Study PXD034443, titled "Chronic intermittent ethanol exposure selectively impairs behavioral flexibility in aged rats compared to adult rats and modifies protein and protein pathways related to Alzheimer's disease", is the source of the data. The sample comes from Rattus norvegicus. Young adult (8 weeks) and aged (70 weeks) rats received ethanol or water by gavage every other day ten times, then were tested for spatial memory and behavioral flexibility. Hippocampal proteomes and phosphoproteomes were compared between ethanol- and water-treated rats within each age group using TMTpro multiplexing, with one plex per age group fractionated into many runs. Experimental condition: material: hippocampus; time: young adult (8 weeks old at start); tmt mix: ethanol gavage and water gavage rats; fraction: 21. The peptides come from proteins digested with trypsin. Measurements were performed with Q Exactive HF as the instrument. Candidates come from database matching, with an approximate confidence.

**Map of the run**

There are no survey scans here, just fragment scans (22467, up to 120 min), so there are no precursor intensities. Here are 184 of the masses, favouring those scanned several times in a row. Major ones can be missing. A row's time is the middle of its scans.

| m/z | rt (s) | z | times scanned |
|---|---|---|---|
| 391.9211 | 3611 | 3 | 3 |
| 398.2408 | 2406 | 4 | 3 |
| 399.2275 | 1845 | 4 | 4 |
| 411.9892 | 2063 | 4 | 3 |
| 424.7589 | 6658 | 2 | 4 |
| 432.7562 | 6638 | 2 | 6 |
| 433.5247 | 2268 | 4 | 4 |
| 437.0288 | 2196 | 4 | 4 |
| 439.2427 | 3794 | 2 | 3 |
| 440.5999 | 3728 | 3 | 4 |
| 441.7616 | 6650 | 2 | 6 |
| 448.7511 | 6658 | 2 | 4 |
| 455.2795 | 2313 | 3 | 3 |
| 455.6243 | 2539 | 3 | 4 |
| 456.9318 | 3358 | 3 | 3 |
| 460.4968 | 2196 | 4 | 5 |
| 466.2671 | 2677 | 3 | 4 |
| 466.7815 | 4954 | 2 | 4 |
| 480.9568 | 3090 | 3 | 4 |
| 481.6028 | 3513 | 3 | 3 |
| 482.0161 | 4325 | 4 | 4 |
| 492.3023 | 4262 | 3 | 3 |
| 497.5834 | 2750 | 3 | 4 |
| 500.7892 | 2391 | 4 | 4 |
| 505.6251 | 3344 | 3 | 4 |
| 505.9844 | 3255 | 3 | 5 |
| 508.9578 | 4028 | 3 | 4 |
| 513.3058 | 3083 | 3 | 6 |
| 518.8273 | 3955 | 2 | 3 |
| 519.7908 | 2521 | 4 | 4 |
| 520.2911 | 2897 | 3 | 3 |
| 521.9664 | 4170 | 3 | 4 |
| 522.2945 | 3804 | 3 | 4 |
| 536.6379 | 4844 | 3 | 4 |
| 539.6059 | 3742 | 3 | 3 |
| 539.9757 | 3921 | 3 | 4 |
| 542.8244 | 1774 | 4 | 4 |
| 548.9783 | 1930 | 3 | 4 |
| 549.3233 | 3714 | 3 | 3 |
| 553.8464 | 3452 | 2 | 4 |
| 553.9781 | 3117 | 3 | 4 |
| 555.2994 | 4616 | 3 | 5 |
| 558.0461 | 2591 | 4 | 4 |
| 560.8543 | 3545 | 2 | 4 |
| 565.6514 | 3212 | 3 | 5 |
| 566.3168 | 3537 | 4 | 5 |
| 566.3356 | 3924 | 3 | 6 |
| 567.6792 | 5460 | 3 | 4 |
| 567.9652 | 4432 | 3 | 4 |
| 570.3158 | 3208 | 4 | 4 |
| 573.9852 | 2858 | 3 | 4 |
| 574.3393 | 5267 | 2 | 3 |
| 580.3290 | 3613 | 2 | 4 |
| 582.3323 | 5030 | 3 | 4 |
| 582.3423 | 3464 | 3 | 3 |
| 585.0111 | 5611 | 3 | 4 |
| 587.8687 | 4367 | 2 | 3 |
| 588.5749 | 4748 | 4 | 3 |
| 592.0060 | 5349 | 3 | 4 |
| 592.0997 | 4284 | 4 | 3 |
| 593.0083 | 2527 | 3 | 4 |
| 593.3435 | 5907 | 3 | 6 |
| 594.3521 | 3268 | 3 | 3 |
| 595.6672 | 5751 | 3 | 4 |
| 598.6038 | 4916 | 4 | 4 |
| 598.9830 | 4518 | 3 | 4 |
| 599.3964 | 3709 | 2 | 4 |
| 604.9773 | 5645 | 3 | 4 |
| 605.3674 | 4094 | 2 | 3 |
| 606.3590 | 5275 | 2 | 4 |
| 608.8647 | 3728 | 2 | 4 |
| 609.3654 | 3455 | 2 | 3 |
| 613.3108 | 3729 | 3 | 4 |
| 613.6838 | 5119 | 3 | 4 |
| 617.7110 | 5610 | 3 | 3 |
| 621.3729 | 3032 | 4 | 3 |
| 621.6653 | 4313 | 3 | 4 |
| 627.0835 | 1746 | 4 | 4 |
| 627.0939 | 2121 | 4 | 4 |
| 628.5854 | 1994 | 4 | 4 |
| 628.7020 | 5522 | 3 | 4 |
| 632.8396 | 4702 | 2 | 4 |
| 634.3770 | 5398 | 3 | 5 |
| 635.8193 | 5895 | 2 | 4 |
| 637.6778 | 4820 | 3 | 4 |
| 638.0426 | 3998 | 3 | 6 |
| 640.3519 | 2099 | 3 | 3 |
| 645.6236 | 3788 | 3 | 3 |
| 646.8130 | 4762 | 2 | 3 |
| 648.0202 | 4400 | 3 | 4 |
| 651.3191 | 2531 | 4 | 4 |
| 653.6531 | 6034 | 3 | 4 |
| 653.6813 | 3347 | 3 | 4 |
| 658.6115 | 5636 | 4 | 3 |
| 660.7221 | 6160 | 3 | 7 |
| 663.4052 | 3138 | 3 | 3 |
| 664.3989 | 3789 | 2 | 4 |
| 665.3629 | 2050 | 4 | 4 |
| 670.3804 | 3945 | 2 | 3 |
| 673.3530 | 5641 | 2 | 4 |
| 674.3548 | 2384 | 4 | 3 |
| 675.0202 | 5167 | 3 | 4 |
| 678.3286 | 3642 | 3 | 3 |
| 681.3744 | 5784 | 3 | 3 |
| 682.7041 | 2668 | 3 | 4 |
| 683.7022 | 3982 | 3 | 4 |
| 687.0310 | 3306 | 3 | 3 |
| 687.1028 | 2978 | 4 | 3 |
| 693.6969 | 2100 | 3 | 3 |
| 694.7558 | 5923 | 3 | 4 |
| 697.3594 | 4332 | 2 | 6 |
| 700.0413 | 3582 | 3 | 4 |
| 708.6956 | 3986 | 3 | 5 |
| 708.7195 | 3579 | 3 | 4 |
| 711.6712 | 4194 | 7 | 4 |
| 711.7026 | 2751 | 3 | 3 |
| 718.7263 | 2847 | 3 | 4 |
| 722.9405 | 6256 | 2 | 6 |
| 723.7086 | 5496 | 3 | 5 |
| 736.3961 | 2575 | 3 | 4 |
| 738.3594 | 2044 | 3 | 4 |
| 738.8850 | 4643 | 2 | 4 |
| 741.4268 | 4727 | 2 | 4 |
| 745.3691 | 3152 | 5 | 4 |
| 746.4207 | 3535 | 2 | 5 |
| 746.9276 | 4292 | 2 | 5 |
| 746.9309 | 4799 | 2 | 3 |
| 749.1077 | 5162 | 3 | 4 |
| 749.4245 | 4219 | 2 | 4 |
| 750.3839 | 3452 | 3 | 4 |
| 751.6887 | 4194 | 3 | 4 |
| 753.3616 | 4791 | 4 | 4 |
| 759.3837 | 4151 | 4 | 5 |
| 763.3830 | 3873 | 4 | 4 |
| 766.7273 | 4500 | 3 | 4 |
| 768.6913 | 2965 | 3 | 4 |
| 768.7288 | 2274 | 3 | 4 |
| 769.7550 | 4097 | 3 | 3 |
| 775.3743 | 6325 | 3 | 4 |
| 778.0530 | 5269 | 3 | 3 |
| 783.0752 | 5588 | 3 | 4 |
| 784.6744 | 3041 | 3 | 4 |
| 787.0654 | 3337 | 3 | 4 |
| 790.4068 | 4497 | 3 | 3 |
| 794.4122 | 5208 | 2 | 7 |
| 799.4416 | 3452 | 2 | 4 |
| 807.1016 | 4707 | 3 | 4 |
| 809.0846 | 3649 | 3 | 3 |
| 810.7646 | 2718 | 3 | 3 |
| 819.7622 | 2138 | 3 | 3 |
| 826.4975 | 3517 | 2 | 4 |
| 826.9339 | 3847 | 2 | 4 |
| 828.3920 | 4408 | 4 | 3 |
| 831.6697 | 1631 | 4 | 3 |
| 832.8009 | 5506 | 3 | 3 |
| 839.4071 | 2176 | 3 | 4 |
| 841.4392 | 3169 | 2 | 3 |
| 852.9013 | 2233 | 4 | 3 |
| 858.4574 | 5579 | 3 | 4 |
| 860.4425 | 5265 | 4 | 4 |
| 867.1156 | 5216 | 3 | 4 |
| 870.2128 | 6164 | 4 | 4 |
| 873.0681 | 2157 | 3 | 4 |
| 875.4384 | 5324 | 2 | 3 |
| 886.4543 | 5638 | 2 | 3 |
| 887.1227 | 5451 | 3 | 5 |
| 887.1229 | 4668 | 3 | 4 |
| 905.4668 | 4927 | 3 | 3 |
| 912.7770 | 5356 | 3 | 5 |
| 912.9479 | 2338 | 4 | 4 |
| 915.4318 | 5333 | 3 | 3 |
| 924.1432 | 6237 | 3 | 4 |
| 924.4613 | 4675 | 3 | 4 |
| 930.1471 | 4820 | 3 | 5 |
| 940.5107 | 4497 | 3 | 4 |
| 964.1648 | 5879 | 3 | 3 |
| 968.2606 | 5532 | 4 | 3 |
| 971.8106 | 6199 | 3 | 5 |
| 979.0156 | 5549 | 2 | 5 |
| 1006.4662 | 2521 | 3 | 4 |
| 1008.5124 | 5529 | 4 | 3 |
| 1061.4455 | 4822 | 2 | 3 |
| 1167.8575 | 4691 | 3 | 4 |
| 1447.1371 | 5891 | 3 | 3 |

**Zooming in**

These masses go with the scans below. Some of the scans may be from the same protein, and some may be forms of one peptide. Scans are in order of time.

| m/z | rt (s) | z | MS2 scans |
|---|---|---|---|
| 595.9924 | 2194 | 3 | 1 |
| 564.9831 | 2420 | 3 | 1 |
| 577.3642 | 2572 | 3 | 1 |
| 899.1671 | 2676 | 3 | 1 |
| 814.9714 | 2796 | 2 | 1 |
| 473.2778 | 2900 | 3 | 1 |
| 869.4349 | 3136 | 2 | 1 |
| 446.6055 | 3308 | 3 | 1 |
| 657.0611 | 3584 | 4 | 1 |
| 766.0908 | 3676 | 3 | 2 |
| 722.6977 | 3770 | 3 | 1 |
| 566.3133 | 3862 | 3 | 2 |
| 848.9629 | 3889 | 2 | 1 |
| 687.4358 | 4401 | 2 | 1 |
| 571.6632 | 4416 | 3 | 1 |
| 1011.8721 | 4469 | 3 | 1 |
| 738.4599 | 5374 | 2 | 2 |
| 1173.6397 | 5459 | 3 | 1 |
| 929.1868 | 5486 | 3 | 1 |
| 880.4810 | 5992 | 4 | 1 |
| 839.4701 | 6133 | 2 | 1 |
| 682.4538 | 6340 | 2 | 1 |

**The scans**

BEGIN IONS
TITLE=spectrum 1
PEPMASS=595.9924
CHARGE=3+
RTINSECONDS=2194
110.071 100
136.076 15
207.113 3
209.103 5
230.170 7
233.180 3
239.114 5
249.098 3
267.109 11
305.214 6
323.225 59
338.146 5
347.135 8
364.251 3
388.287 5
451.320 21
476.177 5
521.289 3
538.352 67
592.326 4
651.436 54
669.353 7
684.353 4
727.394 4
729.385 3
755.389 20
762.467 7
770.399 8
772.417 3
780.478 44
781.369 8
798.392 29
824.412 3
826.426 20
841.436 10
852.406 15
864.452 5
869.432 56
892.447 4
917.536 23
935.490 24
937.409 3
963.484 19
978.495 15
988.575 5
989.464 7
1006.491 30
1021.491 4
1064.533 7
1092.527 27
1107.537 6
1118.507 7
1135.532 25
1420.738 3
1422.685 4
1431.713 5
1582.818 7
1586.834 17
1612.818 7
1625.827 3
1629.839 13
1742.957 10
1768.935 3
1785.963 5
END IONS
Assigned peaks: immonium H (110.071) | EH-CO internal (239.114) | EH-H2O internal (249.098) | EH internal (267.109) | whole tag (305.214) | y1 (451.320) | y2 (538.352) | y3 (651.436) | y4-H2O (762.467) | y4 (780.478) | a5 (841.436) | b5-NH3 (852.406) | b5 (869.432) | y5 (917.536) | a6 (978.495) | b6-NH3 (989.464) | b6 (1006.491) | a7 (1107.537) | b7-NH3 (1118.507) | b7 (1135.532) | prec (1785.963)
Best match: (tmtpro)-FNSSEHEISK(tmtpro)
Est. probability: 60%
Next best: (tmtpro)-FNSSEHIESK(tmtpro) (10%); anything else (30%)

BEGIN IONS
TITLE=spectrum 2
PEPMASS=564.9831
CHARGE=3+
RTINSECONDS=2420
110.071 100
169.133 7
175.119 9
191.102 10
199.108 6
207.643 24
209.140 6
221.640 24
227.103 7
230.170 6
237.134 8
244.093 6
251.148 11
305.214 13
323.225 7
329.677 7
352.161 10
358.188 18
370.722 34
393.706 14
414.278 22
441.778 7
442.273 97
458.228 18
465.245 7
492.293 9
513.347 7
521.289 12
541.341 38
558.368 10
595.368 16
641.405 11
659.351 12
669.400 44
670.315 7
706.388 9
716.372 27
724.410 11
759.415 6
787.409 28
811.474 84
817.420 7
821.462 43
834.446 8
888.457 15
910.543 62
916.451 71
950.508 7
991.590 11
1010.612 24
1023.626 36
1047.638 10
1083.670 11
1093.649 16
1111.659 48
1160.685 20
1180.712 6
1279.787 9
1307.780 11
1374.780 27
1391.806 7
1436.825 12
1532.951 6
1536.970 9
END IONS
Assigned peaks: immonium H (110.071) | y2 (191.102) | HV-CO internal (209.140) | b1 2+ (221.640) | HV internal (237.134) | DQ internal (244.093) | LH internal (251.148) | whole tag (305.214) | HVD internal (352.161) | b4 2+ (370.722) | a1 (414.278) | b1 (442.273) | LHVD internal (465.245) | a2 (513.347) | b2 (541.341) | a3 (641.405) | b3 (669.400) | y6 (670.315) | b5 (811.474) | b6 (910.543) | b7 (1023.626) | b8 (1160.685) | b10 (1374.780)
Best match: (tmtpro)-HVQAAVLHVDQTA
Est. probability: 99%
Next best: none

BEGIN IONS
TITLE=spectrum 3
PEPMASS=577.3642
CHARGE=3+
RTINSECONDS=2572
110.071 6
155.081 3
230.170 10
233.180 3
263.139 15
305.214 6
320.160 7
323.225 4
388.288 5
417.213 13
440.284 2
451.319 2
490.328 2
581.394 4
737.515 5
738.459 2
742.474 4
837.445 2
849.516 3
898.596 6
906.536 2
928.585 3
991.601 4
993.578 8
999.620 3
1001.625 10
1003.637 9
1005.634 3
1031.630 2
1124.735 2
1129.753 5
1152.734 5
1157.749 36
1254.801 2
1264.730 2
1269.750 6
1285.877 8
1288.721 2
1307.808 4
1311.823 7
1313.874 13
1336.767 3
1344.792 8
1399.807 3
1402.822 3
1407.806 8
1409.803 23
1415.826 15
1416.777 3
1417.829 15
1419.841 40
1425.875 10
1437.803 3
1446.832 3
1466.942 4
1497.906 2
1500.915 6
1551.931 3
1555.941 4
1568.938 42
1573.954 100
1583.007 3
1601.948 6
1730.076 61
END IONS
Assigned peaks: y2 (263.139) | whole tag (305.214) | y3 (320.160) | y4 (417.213) | b1 (737.515) | y5 (849.516) | y6 (906.536) | a4 (1285.877) | b4 (1313.874) | prec (1730.076)
Best match: (tmtpro)-K(tmtpro)SGK(tmtpro)PGPF
Est. probability: 90%
Next best: none

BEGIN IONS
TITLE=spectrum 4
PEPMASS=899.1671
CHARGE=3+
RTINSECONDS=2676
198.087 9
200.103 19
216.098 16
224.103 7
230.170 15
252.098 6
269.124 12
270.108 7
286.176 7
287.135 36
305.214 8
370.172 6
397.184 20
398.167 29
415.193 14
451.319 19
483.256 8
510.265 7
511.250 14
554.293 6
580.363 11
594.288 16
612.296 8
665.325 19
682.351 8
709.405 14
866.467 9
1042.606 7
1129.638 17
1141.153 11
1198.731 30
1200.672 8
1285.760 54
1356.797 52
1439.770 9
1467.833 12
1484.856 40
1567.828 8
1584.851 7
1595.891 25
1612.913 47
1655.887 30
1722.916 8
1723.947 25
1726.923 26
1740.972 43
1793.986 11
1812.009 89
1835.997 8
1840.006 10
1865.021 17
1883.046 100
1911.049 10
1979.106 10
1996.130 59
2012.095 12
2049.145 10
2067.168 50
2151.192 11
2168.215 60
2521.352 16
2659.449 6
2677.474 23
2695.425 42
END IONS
Assigned peaks: b2-H2O (198.087) | AQ internal (200.103) | b2 (216.098) | b3-H2O (269.124) | b3-NH3 (270.108) | LTA internal (286.176) | b3 (287.135) | whole tag (305.214) | b4-H2O (397.184) | b4-NH3 (398.167) | b4 (415.193) | y1 (451.319) | b5-H2O (510.265) | b5-NH3 (511.250) | y2 (580.363) | b6-NH3 (612.296) | b7-H2O (682.351) | y3 (709.405) | b9-H2O (866.467) | y16 2+ (1141.153) | y5 (1198.731) | y6 (1285.760) | y7 (1356.797) | y8-NH3 (1467.833) | y8 (1484.856) | y9-NH3 (1595.891) | y9 (1612.913) | y10-NH3 (1723.947) | y10 (1740.972) | y11-H2O (1793.986) | y11 (1812.009) | y12-H2O (1865.021) | y12 (1883.046) | y13-NH3 (1979.106) | y13 (1996.130) | y14-H2O (2049.145) | y14 (2067.168) | y15-NH3 (2151.192) | y15 (2168.215)
Best match: QSAQLTALAAQQQASGK(tmtpro)EEK(tmtpro)
Est. probability: 99%
Next best: none

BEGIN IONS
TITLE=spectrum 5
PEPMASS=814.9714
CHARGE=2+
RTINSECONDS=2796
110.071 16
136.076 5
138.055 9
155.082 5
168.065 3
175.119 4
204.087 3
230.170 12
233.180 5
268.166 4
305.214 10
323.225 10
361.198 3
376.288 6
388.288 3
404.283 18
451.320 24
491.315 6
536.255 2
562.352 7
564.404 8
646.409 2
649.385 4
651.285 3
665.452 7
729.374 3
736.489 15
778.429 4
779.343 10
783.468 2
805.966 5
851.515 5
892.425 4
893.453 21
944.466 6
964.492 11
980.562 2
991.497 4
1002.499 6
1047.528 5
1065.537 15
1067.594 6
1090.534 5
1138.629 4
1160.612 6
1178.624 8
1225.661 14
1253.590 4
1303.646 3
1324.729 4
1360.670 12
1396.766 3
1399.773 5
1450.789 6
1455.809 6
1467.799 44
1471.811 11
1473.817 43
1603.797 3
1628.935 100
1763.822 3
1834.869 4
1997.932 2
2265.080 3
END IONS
Assigned peaks: whole tag (305.214) | a1 (376.288) | b1 (404.283) | y1 (451.320) | b2 (491.315) | b3 (562.352) | y2 (564.404) | b4 (649.385) | y3 (665.452) | y4 (736.489) | b5 (778.429) | prec-H2O 2+ (805.966) | y5 (851.515) | b6 (893.453) | b7 (964.492) | y6 (980.562) | b8-H2O (1047.528) | b8 (1065.537) | y7 (1067.594) | y8 (1138.629) | b9-H2O (1160.612) | b9 (1178.624) | y9 (1225.661) | prec (1628.935)
Best match: (tmtpro)-VSASEDATIK(tmtpro)
Est. probability: 99%
Next best: none

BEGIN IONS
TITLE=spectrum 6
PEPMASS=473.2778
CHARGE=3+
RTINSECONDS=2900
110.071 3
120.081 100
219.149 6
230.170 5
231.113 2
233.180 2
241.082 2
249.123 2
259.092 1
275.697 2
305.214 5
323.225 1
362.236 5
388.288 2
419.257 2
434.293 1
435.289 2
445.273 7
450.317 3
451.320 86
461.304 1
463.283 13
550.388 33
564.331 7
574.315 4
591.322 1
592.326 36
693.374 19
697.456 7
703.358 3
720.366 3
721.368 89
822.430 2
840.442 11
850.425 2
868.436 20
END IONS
Assigned peaks: immonium F (120.081) | EE-H2O internal (241.082) | EE internal (259.092) | y2 2+ (275.697) | whole tag (305.214) | b1 (362.236) | y1-NH3 (434.293) | a2 (435.289) | b2-H2O (445.273) | y1 (451.320) | b2 (463.283) | y2 (550.388) | a3 (564.331) | b3-H2O (574.315) | b3 (592.326) | a4 (693.374) | y3 (697.456) | b4-H2O (703.358) | b4 (721.368) | a5 (840.442) | b5-H2O (850.425) | b5 (868.436)
Best match: (tmtpro)-GTEEFVK(tmtpro)
Est. probability: 99%
Next best: none

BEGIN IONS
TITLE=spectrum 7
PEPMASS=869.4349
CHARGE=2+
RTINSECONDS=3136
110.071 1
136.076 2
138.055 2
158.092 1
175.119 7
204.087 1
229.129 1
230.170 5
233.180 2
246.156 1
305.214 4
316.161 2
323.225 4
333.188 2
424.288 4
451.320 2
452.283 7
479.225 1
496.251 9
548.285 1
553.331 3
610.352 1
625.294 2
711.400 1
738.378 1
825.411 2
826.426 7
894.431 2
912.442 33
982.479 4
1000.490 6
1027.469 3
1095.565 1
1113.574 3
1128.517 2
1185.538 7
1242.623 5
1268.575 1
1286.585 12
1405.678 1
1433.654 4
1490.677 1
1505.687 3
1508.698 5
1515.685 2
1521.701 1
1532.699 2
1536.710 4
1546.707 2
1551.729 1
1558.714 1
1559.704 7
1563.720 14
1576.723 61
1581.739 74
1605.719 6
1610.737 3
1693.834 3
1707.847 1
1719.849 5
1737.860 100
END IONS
Assigned peaks: immonium Y (136.076) | y1-NH3 (158.092) | y1 (175.119) | y2-NH3 (229.129) | y2 (246.156) | whole tag (305.214) | y3-NH3 (316.161) | y3 (333.188) | a1 (424.288) | b1 (452.283) | y4-NH3 (479.225) | y4 (496.251) | b2 (553.331) | b3 (610.352) | y5 (625.294) | b4 (711.400) | y6 (738.378) | y7 (825.411) | b5 (826.426) | y8-H2O (894.431) | y8 (912.442) | b7-H2O (982.479) | b7 (1000.490) | y9 (1027.469) | b8-H2O (1095.565) | b8 (1113.574) | y10 (1128.517) | y11 (1185.538) | b9 (1242.623) | y12-H2O (1268.575) | y12 (1286.585) | b10 (1405.678) | prec (1737.860)
Best match: (tmtpro)-FTGTDSSIEYSAR
Est. probability: 99%
Next best: none

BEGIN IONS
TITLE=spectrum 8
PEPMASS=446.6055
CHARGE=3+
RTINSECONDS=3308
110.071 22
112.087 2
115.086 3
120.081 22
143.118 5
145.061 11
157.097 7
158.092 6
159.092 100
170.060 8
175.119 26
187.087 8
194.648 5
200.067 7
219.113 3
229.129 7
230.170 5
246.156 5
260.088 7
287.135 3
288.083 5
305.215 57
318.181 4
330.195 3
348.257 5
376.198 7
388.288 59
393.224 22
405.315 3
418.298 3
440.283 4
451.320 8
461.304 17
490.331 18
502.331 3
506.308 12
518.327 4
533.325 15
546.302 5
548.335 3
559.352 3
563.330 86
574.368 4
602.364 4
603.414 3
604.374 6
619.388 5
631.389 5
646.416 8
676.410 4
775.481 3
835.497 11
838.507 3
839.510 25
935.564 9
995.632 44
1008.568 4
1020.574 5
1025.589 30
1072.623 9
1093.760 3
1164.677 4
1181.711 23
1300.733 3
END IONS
Assigned peaks: immonium R-NH3 (112.087) | immonium F (120.081) | b2 (157.097) | y1-NH3 (158.092) | immonium W (159.092) | y1 (175.119) | FA internal (219.113) | y2-NH3 (229.129) | y2 (246.156) | whole tag (305.215) | GLF internal (318.181) | y3-NH3 (376.198) | y3 (393.224) | K(tmtpro)G internal (490.331) | y4 (506.308) | y5-NH3 (546.302) | y5 (563.330) | K(tmtpro)GL internal (603.414) | WK(tmtpro) internal (619.388) | WK(tmtpro)G internal (676.410) | b4 (775.481) | y6 (995.632) | y7-NH3 (1164.677) | y7 (1181.711)
Best match: GVWK(tmtpro)GLFAR
Est. probability: 99%
Next best: none

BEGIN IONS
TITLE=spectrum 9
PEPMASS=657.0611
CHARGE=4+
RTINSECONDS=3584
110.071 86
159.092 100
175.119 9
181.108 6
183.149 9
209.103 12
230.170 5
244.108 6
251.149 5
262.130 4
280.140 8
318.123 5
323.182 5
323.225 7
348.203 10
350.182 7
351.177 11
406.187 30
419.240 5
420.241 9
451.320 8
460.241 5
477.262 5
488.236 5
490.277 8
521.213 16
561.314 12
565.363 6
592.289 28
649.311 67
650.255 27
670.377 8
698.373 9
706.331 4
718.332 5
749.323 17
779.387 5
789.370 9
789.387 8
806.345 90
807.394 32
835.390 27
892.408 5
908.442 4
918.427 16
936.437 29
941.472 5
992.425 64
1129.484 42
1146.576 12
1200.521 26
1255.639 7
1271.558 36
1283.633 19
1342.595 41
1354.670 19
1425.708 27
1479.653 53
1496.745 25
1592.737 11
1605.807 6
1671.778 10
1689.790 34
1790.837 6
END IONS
Assigned peaks: immonium H (110.071) | immonium W (159.092) | y1 (175.119) | HA-CO internal (181.108) | HA internal (209.103) | GW internal (244.108) | LH internal (251.149) | HAA internal (280.140) | y2-NH3 (318.123) | PLH internal (348.203) | HAAA internal (351.177) | y3 (406.187) | PLHA internal (419.240) | b1 (420.241) | b2 (477.262) | PLHAA internal (490.277) | y4 (521.213) | PLHAAA internal (561.314) | b3 (592.289) | b4 (649.311) | y5 (650.255) | y6 (749.323) | y7 (806.345) | a5 (807.394) | b5 (835.390) | a6 (908.442) | b6-H2O (918.427) | b6 (936.437) | y8 (992.425) | y9 (1129.484) | b8 (1146.576) | y10 (1200.521) | a9 (1255.639) | y11 (1271.558) | b9 (1283.633) | y12 (1342.595) | b10 (1354.670) | b11 (1425.708) | y13 (1479.653) | b12 (1496.745) | y14 (1592.737) | y15-H2O (1671.778) | y15 (1689.790) | y16 (1790.837)
Best match: (tmtpro)-DGDGWTPLHAAAHWGVEDAC(cam)R
Est. probability: 99%
Next best: none

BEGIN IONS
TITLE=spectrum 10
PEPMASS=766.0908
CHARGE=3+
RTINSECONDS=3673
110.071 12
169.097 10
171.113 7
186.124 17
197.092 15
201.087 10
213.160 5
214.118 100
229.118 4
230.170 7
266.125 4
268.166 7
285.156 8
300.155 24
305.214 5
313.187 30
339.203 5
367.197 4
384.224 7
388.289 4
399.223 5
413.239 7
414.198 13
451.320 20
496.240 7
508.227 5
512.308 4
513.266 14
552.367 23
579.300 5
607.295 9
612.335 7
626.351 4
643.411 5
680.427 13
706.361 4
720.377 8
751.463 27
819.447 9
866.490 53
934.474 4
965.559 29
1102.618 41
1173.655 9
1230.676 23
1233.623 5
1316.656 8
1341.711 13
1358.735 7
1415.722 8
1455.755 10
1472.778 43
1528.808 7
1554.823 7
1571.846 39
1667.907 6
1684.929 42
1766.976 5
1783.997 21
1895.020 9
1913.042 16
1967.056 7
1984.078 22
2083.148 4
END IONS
Assigned peaks: immonium H (110.071) | VA internal (171.113) | a2 (186.124) | b2-NH3 (197.092) | AE internal (201.087) | VL internal (213.160) | b2 (214.118) | EV internal (229.118) | GAH internal (266.125) | NVA internal (285.156) | VAE internal (300.155) | whole tag (305.214) | b3 (313.187) | b4-NH3 (367.197) | b4 (384.224) | VAEV internal (399.223) | AEVL internal (413.239) | NVAE internal (414.198) | y1 (451.320) | b5-NH3 (496.240) | b5 (513.266) | y2 (552.367) | b6 (612.335) | y3 (680.427) | y4 (751.463) | y5 (866.490) | y6 (965.559) | y7 (1102.618) | y8 (1173.655) | y9 (1230.676) | y10-NH3 (1341.711) | y10 (1358.735) | y11-NH3 (1455.755) | y11 (1472.778) | y12-NH3 (1554.823) | y12 (1571.846) | y13-NH3 (1667.907) | y13 (1684.929) | y14-NH3 (1766.976) | y14 (1783.997) | y15-H2O (1895.020) | y15 (1913.042) | y16-NH3 (1967.056) | y16 (1984.078) | y17 (2083.148)
Best match: VNVAEVLVNQGAHVDAQTK(tmtpro)
Est. probability: 99%
Next best: none

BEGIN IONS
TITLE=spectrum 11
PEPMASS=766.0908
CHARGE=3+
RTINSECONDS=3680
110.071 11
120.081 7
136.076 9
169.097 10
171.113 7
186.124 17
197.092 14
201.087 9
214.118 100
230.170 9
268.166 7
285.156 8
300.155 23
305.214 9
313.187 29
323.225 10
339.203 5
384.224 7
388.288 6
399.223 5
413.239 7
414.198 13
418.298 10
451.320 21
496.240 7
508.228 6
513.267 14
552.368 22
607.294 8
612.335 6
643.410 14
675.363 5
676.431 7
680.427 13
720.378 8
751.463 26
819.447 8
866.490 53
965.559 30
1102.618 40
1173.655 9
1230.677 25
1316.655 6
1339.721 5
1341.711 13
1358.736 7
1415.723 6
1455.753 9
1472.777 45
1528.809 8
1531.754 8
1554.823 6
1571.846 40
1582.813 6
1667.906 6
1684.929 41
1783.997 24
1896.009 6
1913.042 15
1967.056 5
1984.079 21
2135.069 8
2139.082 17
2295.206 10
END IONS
Same precursor as scan 10 and at about the same time. The peaks in common include scan 10's y9, y10, y11, y12, y13, y14, y15 and y16.
Assigned peaks: immonium H (110.071) | VA internal (171.113) | a2 (186.124) | b2-NH3 (197.092) | AE internal (201.087) | b2 (214.118) | NVA internal (285.156) | VAE internal (300.155) | whole tag (305.214) | b3 (313.187) | b4 (384.224) | VAEV internal (399.223) | AEVL internal (413.239) | NVAE internal (414.198) | y1 (451.320) | b5-NH3 (496.240) | b5 (513.267) | y2 (552.368) | b6 (612.335) | y3 (680.427) | y4 (751.463) | y5 (866.490) | y6 (965.559) | y7 (1102.618) | y8 (1173.655) | y9 (1230.677) | y10-NH3 (1341.711) | y10 (1358.736) | y11-NH3 (1455.753) | y11 (1472.777) | y12-NH3 (1554.823) | y12 (1571.846) | y13-NH3 (1667.906) | y13 (1684.929) | y14 (1783.997) | y15-NH3 (1896.009) | y15 (1913.042) | y16-NH3 (1967.056) | y16 (1984.079)
Best match: VNVAEVLVNQGAHVDAQTK(tmtpro)
Est. probability: 99%
Next best: none

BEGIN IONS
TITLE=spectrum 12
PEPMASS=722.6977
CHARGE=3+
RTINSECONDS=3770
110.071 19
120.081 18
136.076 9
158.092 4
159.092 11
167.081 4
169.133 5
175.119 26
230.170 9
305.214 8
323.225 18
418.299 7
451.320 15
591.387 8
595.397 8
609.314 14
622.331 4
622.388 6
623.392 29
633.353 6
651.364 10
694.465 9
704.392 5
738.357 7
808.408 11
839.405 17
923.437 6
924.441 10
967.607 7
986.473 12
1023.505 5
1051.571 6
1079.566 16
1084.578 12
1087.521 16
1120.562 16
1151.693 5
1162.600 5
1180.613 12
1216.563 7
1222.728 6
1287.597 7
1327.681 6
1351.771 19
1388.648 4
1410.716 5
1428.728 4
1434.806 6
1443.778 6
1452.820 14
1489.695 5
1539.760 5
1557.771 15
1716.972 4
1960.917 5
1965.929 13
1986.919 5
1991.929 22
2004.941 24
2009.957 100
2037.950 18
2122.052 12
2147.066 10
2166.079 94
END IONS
Assigned peaks: immonium F (120.081) | y1-NH3 (158.092) | immonium W (159.092) | y1 (175.119) | whole tag (305.214) | y4 (609.314) | y5 (738.357) | y6 (839.405) | y7 (986.473) | a7 (1051.571) | b7 (1079.566) | y8 (1087.521) | b8-H2O (1162.600) | b8 (1180.613) | y9 (1216.563) | y10 (1287.597) | b9 (1327.681) | y11 (1388.648) | b10-H2O (1410.716) | b10 (1428.728) | y12 (1489.695) | b11-H2O (1539.760) | b11 (1557.771) | prec (2166.079)
Best match: (tmtpro)-RSETTAETFTEWTFR
Est. probability: 99%
Next best: none

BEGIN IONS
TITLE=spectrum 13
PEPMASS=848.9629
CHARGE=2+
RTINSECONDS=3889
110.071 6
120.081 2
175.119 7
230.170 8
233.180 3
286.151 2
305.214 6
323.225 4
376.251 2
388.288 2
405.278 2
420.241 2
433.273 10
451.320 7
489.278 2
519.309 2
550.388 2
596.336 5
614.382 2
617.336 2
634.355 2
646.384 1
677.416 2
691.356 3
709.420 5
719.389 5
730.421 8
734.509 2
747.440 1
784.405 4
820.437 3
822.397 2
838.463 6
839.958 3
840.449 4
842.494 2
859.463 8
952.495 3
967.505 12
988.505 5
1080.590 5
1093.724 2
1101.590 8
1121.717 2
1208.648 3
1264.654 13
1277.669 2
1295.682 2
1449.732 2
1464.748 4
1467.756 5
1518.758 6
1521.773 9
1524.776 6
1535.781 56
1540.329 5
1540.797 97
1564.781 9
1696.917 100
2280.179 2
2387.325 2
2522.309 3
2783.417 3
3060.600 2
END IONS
Assigned peaks: y1 (175.119) | y2-NH3 (286.151) | whole tag (305.214) | a1 (405.278) | b1 (433.273) | y4 (489.278) | b2 (596.336) | y5 (617.336) | b3 (709.420) | y6 (730.421) | b4 (838.463) | prec-H2O 2+ (839.958) | prec-NH3 2+ (840.449) | y7 (859.463) | b5 (967.505) | y8 (988.505) | b6 (1080.590) | y9 (1101.590) | b7 (1208.648) | y10 (1264.654) | b8-H2O (1277.669) | b8 (1295.682) | prec (1696.917)
Best match: (tmtpro)-QYLEELQSVQR
Est. probability: 99%
Next best: none

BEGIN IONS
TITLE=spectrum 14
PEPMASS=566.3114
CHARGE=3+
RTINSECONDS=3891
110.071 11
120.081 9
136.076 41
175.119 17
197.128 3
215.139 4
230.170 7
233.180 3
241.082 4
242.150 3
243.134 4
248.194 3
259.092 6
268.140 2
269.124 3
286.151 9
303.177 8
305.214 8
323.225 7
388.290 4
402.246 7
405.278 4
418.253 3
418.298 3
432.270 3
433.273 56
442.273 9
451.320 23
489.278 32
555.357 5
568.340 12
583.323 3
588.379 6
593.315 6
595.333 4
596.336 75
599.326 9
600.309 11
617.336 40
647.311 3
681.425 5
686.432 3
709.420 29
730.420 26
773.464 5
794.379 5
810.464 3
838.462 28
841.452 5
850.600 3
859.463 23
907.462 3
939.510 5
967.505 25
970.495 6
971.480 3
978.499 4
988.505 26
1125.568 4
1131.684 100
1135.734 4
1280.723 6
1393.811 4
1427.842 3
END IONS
The same neutral mass as scan 13, in a different charge state and at about the same time. Shared peaks include scan 13's b4, b5, y1, y4, y5, y6, y7 and y8.
Assigned peaks: immonium Y (136.076) | y1 (175.119) | LE-CO internal (215.139) | EE-H2O internal (241.082) | LQ internal (242.150) | LE internal (243.134) | EE internal (259.092) | y2-NH3 (286.151) | y2 (303.177) | whole tag (305.214) | y3 (402.246) | a1 (405.278) | b1 (433.273) | y4 (489.278) | a2 (568.340) | b2 (596.336) | y5-H2O (599.326) | y5-NH3 (600.309) | y5 (617.336) | a3 (681.425) | b3 (709.420) | y6 (730.420) | a4 (810.464) | b4 (838.462) | y7-H2O (841.452) | y7 (859.463) | a5 (939.510) | b5 (967.505) | y8-H2O (970.495) | y8-NH3 (971.480) | y8 (988.505)
Best match: (tmtpro)-QYLEELQSVQR
Est. probability: 99%
Next best: none

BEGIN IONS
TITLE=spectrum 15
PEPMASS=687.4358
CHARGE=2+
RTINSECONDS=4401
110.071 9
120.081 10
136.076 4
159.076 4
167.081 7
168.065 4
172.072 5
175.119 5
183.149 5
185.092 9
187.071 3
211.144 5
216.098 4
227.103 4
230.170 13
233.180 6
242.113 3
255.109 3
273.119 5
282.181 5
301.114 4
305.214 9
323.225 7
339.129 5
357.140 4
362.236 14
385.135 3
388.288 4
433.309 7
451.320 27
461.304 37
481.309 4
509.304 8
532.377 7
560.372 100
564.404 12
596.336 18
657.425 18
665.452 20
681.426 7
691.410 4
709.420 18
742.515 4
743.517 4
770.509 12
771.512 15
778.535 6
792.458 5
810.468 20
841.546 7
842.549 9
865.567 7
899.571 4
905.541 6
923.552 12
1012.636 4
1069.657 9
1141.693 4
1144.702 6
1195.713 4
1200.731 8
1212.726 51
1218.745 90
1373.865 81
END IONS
Assigned peaks: immonium F (120.081) | whole tag (305.214) | b1 (362.236) | y1-H2O (433.309) | y1 (451.320) | a2 (481.309) | b2 (509.304) | y2 (564.404) | b3 (596.336) | y3 (665.452) | a4 (681.426) | b4-H2O (691.410) | b4 (709.420) | y4 (778.535) | b5-H2O (792.458) | b5 (810.468) | y5 (865.567) | b6-H2O (905.541) | b6 (923.552) | y6 (1012.636) | prec (1373.865)
Best match: (tmtpro)-GFSITLK(tmtpro)
Est. probability: 99%
Next best: none

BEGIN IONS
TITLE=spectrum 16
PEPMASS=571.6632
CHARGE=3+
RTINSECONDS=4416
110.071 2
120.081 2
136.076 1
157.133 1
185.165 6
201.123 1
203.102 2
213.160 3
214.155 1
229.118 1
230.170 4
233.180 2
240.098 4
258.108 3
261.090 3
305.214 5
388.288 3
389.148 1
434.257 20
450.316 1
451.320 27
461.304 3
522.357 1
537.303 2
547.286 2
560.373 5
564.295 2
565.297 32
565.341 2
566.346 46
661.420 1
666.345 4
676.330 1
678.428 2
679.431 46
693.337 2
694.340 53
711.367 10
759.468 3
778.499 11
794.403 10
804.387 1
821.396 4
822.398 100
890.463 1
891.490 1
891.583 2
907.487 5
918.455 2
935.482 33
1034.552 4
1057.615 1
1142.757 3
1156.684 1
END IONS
Assigned peaks: LV-CO internal (185.165) | LD-CO internal (201.123) | LV internal (213.160) | LD internal (229.118) | EQ-H2O internal (240.098) | EQ internal (258.108) | ME internal (261.090) | whole tag (305.214) | MEQ internal (389.148) | b1 (434.257) | y1 (451.320) | a2 (537.303) | b2-H2O (547.286) | b2 (565.297) | y2 (566.346) | y3-H2O (661.420) | a3 (666.345) | b3-H2O (676.330) | y3 (679.431) | b3 (694.340) | y4 (778.499) | a4 (794.403) | b4-H2O (804.387) | b4 (822.398) | y5 (891.583) | a5 (907.487) | b5-NH3 (918.455) | b5 (935.482) | b6 (1034.552)
Best match: (tmtpro)-EMEQLVLDK(tmtpro)
Est. probability: 99%
Next best: none

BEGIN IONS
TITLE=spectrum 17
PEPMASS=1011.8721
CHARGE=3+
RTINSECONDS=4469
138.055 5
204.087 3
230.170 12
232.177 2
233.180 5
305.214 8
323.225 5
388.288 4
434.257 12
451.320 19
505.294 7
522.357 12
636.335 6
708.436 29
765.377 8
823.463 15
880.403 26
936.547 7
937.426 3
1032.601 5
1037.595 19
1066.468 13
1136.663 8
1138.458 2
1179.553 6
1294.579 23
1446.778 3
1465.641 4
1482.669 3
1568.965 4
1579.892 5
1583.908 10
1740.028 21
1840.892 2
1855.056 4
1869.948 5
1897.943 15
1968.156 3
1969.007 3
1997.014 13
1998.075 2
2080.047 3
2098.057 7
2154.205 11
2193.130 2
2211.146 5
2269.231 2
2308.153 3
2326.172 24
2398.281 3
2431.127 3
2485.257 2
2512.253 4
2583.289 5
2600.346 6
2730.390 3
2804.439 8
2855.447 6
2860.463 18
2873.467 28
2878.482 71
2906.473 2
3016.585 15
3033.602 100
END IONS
Assigned peaks: whole tag (305.214) | b1 (434.257) | y1 (451.320) | b2 (505.294) | y2 (522.357) | b3 (636.335) | y3 (708.436) | b4 (765.377) | y4 (823.463) | b5 (880.403) | y5 (936.547) | b6 (937.426) | y6 (1037.595) | b7 (1066.468) | y7 (1136.663) | b8 (1179.553) | b9 (1294.579) | b11 (1465.641) | y8 (1568.965) | y10 (1740.028) | y11 (1855.056) | a12 (1869.948) | b12 (1897.943) | y12 (1968.156) | a13 (1969.007) | b13 (1997.014) | b14-H2O (2080.047) | b14 (2098.057) | y14 (2154.205) | b15-H2O (2193.130) | b15 (2211.146) | y15 (2269.231) | b16-H2O (2308.153) | b16 (2326.172) | y16 (2398.281) | b17 (2512.253) | b18 (2583.289) | y18 (2600.346) | prec (3033.602)
Best match: (tmtpro)-EAMEDGEIDGNK(tmtpro)VTLDWAK(tmtpro)
Est. probability: 99%
Next best: none

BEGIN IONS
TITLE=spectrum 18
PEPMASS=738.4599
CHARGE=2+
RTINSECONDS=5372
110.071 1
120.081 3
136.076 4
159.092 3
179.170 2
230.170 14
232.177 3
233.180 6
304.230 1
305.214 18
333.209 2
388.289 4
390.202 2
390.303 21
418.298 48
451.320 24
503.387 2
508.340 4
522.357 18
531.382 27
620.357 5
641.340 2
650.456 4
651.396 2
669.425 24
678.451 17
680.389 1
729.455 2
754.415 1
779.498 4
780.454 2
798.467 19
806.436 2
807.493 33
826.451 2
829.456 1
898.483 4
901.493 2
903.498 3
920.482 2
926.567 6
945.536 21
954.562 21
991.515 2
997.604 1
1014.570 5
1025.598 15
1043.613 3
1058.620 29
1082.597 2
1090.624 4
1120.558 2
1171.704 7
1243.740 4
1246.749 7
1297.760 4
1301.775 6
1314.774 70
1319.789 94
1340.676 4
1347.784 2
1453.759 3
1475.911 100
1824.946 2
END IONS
Assigned peaks: immonium F (120.081) | whole tag (305.214) | LFE internal (390.202) | a1 (390.303) | b1 (418.298) | y1 (451.320) | a2 (503.387) | y2 (522.357) | b2 (531.382) | a3 (650.456) | y3 (669.425) | b3 (678.451) | prec-H2O 2+ (729.455) | a4 (779.498) | y4-H2O (780.454) | y4 (798.467) | b4 (807.493) | a5 (926.567) | y5 (945.536) | b5 (954.562) | a6 (997.604) | b6 (1025.598) | y6 (1058.620) | prec (1475.911)
Best match: (tmtpro)-ILFEFAK(tmtpro)
Est. probability: 99%
Next best: none

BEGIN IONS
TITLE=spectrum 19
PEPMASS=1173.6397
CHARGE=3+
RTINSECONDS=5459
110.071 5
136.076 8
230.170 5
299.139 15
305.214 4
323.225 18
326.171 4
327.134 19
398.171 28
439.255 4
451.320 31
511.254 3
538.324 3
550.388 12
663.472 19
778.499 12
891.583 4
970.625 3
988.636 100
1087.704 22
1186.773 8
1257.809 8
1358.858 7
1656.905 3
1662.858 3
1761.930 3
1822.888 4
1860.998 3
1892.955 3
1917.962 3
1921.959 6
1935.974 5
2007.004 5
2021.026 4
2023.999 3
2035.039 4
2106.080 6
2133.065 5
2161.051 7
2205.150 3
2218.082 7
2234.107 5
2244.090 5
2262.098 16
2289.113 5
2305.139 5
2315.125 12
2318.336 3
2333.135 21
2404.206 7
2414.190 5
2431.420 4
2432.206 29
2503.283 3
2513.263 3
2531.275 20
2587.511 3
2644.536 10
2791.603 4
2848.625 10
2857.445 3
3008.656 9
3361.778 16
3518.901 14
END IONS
Assigned peaks: immonium H (110.071) | immonium Y (136.076) | whole tag (305.214) | PLD internal (326.171) | PLDL internal (439.255) | y1 (451.320) | PLDLV internal (538.324) | y2 (550.388) | y3 (663.472) | y4 (778.499) | y5 (891.583) | y6-H2O (970.625) | y6 (988.636) | y7 (1087.704) | y8 (1186.773) | y9 (1257.809) | y10 (1358.858) | b16 (2023.999) | a17 (2133.065) | b17 (2161.051) | a18 (2234.107) | b18-H2O (2244.090) | b18 (2262.098) | a19 (2305.139) | b19-H2O (2315.125) | b19 (2333.135) | a20 (2404.206) | b20-H2O (2414.190) | b20 (2432.206) | a21 (2503.283) | b21-H2O (2513.263) | b21 (2531.275) | prec (3518.901)
Best match: (tmtpro)-YYALC(cam)GFGGVLSC(cam)GLTHTAVVPLDLVK(tmtpro)
Est. probability: 90%
Next best: none

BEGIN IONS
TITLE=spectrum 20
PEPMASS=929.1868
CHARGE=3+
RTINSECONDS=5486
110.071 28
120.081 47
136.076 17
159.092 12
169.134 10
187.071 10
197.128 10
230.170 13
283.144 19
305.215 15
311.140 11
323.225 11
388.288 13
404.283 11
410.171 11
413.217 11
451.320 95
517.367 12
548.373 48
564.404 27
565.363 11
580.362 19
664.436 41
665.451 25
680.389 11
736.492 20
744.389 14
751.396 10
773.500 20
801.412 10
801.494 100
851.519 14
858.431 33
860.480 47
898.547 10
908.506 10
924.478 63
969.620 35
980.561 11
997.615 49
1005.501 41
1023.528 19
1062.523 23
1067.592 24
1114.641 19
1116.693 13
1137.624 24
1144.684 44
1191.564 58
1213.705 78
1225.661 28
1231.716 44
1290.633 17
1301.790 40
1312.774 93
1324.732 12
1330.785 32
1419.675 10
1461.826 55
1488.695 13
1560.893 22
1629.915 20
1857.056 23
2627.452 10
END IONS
Against scan 5, the neutral mass is about 1156.61 Da heavier. The peaks in common include scan 5's y1, y2, y3, y4, y5, y6, y7 and y9.
Assigned peaks: immonium H (110.071) | immonium F (120.081) | PV-CO internal (169.134) | DA internal (187.071) | PV internal (197.128) | whole tag (305.215) | b1 (404.283) | y1 (451.320) | b2 (517.367) | y2 (564.404) | b3 (664.436) | y3 (665.451) | y4 (736.492) | a4 (773.500) | b4 (801.494) | y5 (851.519) | b5 (898.547) | a6 (969.620) | y6 (980.561) | b6 (997.615) | y7 (1067.592) | a7 (1116.693) | b7 (1144.684) | b8-H2O (1213.705) | y9 (1225.661) | b8 (1231.716) | b9-H2O (1312.774) | y10 (1324.732) | b9 (1330.785) | b10 (1461.826) | b11 (1560.893) | b12-H2O (1629.915)
Best match: (tmtpro)-VIFHPVFSVMVSASEDATIK(tmtpro)
Est. probability: 99%
Next best: none

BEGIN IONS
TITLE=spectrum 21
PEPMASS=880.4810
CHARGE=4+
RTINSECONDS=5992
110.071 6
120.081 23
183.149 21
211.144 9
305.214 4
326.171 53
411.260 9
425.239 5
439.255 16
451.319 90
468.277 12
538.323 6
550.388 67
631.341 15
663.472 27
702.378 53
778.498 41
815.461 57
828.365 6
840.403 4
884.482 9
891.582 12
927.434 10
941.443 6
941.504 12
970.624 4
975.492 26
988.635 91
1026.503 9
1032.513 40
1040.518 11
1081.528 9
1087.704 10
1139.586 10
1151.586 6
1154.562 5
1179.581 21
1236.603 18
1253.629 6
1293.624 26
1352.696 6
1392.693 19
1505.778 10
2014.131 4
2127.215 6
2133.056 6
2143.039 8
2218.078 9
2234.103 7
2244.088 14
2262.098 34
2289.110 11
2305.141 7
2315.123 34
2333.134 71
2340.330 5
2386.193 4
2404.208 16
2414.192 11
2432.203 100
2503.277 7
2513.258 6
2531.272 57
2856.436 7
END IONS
The same neutral mass as scan 19, in a different charge state, but 9 min later. Shared peaks include that scan's b21, y1, y2, y3, y4, y5, y6 and y7.
Assigned peaks: immonium H (110.071) | immonium F (120.081) | PL-CO internal (183.149) | PL internal (211.144) | whole tag (305.214) | PLD internal (326.171) | VPLD internal (425.239) | PLDL internal (439.255) | y1 (451.319) | b1 (468.277) | PLDLV internal (538.323) | y2 (550.388) | b2 (631.341) | y3 (663.472) | b3 (702.378) | y4 (778.498) | b4 (815.461) | y5 (891.582) | y6-H2O (970.624) | b5 (975.492) | y6 (988.635) | b6 (1032.513) | y7 (1087.704) | a7 (1151.586) | b7 (1179.581) | b8 (1236.603) | b9 (1293.624) | b10 (1392.693) | b11 (1505.778) | y16 (2014.131) | y17 (2127.215) | b17-H2O (2143.039) | a18 (2234.103) | b18-H2O (2244.088) | b18 (2262.098) | a19 (2305.141) | b19-H2O (2315.123) | b19 (2333.134) | y20 (2340.330) | a20 (2404.208) | b20-H2O (2414.192) | b20 (2432.203) | a21 (2503.277) | b21-H2O (2513.258) | b21 (2531.272) | b24 (2856.436)
Best match: (tmtpro)-YYALC(cam)GFGGVLSC(cam)GLTHTAVVPLDLVK(tmtpro)
Est. probability: 99%
Next best: none

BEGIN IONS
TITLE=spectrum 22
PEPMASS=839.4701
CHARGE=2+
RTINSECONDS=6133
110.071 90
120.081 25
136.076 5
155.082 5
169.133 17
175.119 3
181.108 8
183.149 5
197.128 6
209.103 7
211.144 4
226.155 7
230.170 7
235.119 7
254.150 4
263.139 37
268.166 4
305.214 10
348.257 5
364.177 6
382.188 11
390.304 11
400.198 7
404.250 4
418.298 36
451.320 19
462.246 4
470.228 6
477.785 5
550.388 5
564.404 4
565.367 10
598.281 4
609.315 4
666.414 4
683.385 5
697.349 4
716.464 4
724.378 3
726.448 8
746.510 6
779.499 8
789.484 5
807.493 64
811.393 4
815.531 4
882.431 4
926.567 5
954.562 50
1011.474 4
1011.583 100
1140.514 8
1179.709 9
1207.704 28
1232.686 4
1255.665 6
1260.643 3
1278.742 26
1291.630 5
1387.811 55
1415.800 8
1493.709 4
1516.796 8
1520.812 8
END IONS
Assigned peaks: immonium H (110.071) | immonium F (120.081) | GP internal (155.082) | PV-CO internal (169.133) | AH-CO internal (181.108) | PV internal (197.128) | AH internal (209.103) | HP internal (235.119) | GPV internal (254.150) | y2 (263.139) | PVA internal (268.166) | whole tag (305.214) | y3-H2O (382.188) | a1 (390.304) | y3 (400.198) | b1 (418.298) | b2 (565.367) | a3 (666.414) | y7 (724.378) | a4 (779.499) | b4-H2O (789.484) | b4 (807.493) | a5 (926.567) | b5 (954.562) | b6 (1011.583) | a8 (1179.709) | b8 (1207.704) | y11 (1260.643) | b9 (1278.742) | a10 (1387.811) | b10 (1415.800)
Best match: (tmtpro)-IFEIFGPVAHPF
Est. probability: 99%
Next best: none

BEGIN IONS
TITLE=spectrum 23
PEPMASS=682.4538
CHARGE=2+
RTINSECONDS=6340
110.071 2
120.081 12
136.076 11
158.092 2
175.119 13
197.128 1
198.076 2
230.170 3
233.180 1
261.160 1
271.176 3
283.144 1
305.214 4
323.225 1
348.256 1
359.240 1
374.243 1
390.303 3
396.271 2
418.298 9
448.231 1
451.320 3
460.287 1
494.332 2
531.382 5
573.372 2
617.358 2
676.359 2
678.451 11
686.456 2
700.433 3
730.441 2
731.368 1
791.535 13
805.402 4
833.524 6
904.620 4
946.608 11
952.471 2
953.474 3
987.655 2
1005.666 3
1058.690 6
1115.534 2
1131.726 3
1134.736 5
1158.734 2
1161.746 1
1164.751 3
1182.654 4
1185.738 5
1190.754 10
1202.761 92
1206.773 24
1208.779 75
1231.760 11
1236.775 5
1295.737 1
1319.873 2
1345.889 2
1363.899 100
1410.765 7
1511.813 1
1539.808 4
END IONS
Assigned peaks: immonium F (120.081) | y1-NH3 (158.092) | y1 (175.119) | y2-NH3 (271.176) | whole tag (305.214) | y3 (359.240) | LFL internal (374.243) | a1 (390.303) | b1 (418.298) | y4 (460.287) | b2 (531.382) | y5 (573.372) | b3 (678.451) | y6 (686.456) | b4 (791.535) | y7 (833.524) | b5 (904.620) | y8 (946.608) | b6-H2O (987.655) | b6 (1005.666) | b7-H2O (1058.690) | prec (1363.899)
Best match: (tmtpro)-LLFLLTALR
Est. probability: 99%
Next best: none

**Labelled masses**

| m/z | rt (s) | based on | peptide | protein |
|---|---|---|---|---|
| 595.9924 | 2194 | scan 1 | (tmtpro)-FNSSEHEISK(tmtpro) (uncertain) | - |
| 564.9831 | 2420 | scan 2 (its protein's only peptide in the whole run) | (tmtpro)-HVQAAVLHVDQTA | Cavin2 (rests on one peptide) |
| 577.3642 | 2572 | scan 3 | (tmtpro)-K(tmtpro)SGK(tmtpro)PGPF | Pafah1b1 |
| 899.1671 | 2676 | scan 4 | QSAQLTALAAQQQASGK(tmtpro)EEK(tmtpro) | Syap1 |
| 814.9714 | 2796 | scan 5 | (tmtpro)-VSASEDATIK(tmtpro) | Pafah1b1 |
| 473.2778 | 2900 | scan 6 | (tmtpro)-GTEEFVK(tmtpro) | Scn1b |
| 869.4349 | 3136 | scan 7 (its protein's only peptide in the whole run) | (tmtpro)-FTGTDSSIEYSAR | Snx16 (rests on one peptide) |
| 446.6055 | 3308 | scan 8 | GVWK(tmtpro)GLFAR | Slc25a3 |
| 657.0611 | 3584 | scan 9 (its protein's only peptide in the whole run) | (tmtpro)-DGDGWTPLHAAAHWGVEDAC(cam)R | Ppp1r12c (rests on one peptide) |
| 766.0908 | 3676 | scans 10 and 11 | VNVAEVLVNQGAHVDAQTK(tmtpro) | Ank3 |
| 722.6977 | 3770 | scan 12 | (tmtpro)-RSETTAETFTEWTFR | Scn1b |
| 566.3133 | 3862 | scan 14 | (tmtpro)-QYLEELQSVQR | Mprip |
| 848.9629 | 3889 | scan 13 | (tmtpro)-QYLEELQSVQR | Mprip |
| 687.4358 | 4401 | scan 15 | (tmtpro)-GFSITLK(tmtpro) | Slc25a3 |
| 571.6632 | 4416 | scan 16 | (tmtpro)-EMEQLVLDK(tmtpro) | Syap1 |
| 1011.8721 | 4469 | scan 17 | (tmtpro)-EAMEDGEIDGNK(tmtpro)VTLDWAK(tmtpro) | Ncl |
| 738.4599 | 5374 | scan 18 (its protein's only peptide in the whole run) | (tmtpro)-ILFEFAK(tmtpro) | Adcy9 (rests on one peptide) |
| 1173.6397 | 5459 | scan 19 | (tmtpro)-YYALC(cam)GFGGVLSC(cam)GLTHTAVVPLDLVK(tmtpro) | Slc25a3 |
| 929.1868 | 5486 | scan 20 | (tmtpro)-VIFHPVFSVMVSASEDATIK(tmtpro) | Pafah1b1 |
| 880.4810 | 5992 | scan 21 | (tmtpro)-YYALC(cam)GFGGVLSC(cam)GLTHTAVVPLDLVK(tmtpro) | Slc25a3 |
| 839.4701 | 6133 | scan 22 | (tmtpro)-IFEIFGPVAHPF | Naf1 |
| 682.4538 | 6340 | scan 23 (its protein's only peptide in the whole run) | (tmtpro)-LLFLLTALR | Ric8a (rests on one peptide) |

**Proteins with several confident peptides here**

- Scans 3, 5 and 20: 3 peptides of Platelet-activating factor acetylhydrolase IB subunit alpha (Pafah1b1, P63004). These scans cover residues 114-133 and 303-310 of its 410 residues.
- Scans 4 and 16: 2 peptides of Synapse-associated protein 1 (Syap1, A6K2N4). These scans cover residues 220-239 and 302-310 of its 360 residues.
- Scans 6 and 12: 2 peptides of Sodium channel regulatory subunit beta-1 (Scn1b, Q00954). These scans cover residues 46-60 and 63-69 of its 218 residues.
- Scans 8, 15, 19 and 21: 3 peptides of Solute carrier family 25 member 3 (Slc25a3, P16036). These scans cover residues 58-84, 100-106 and 304-312 of its 356 residues.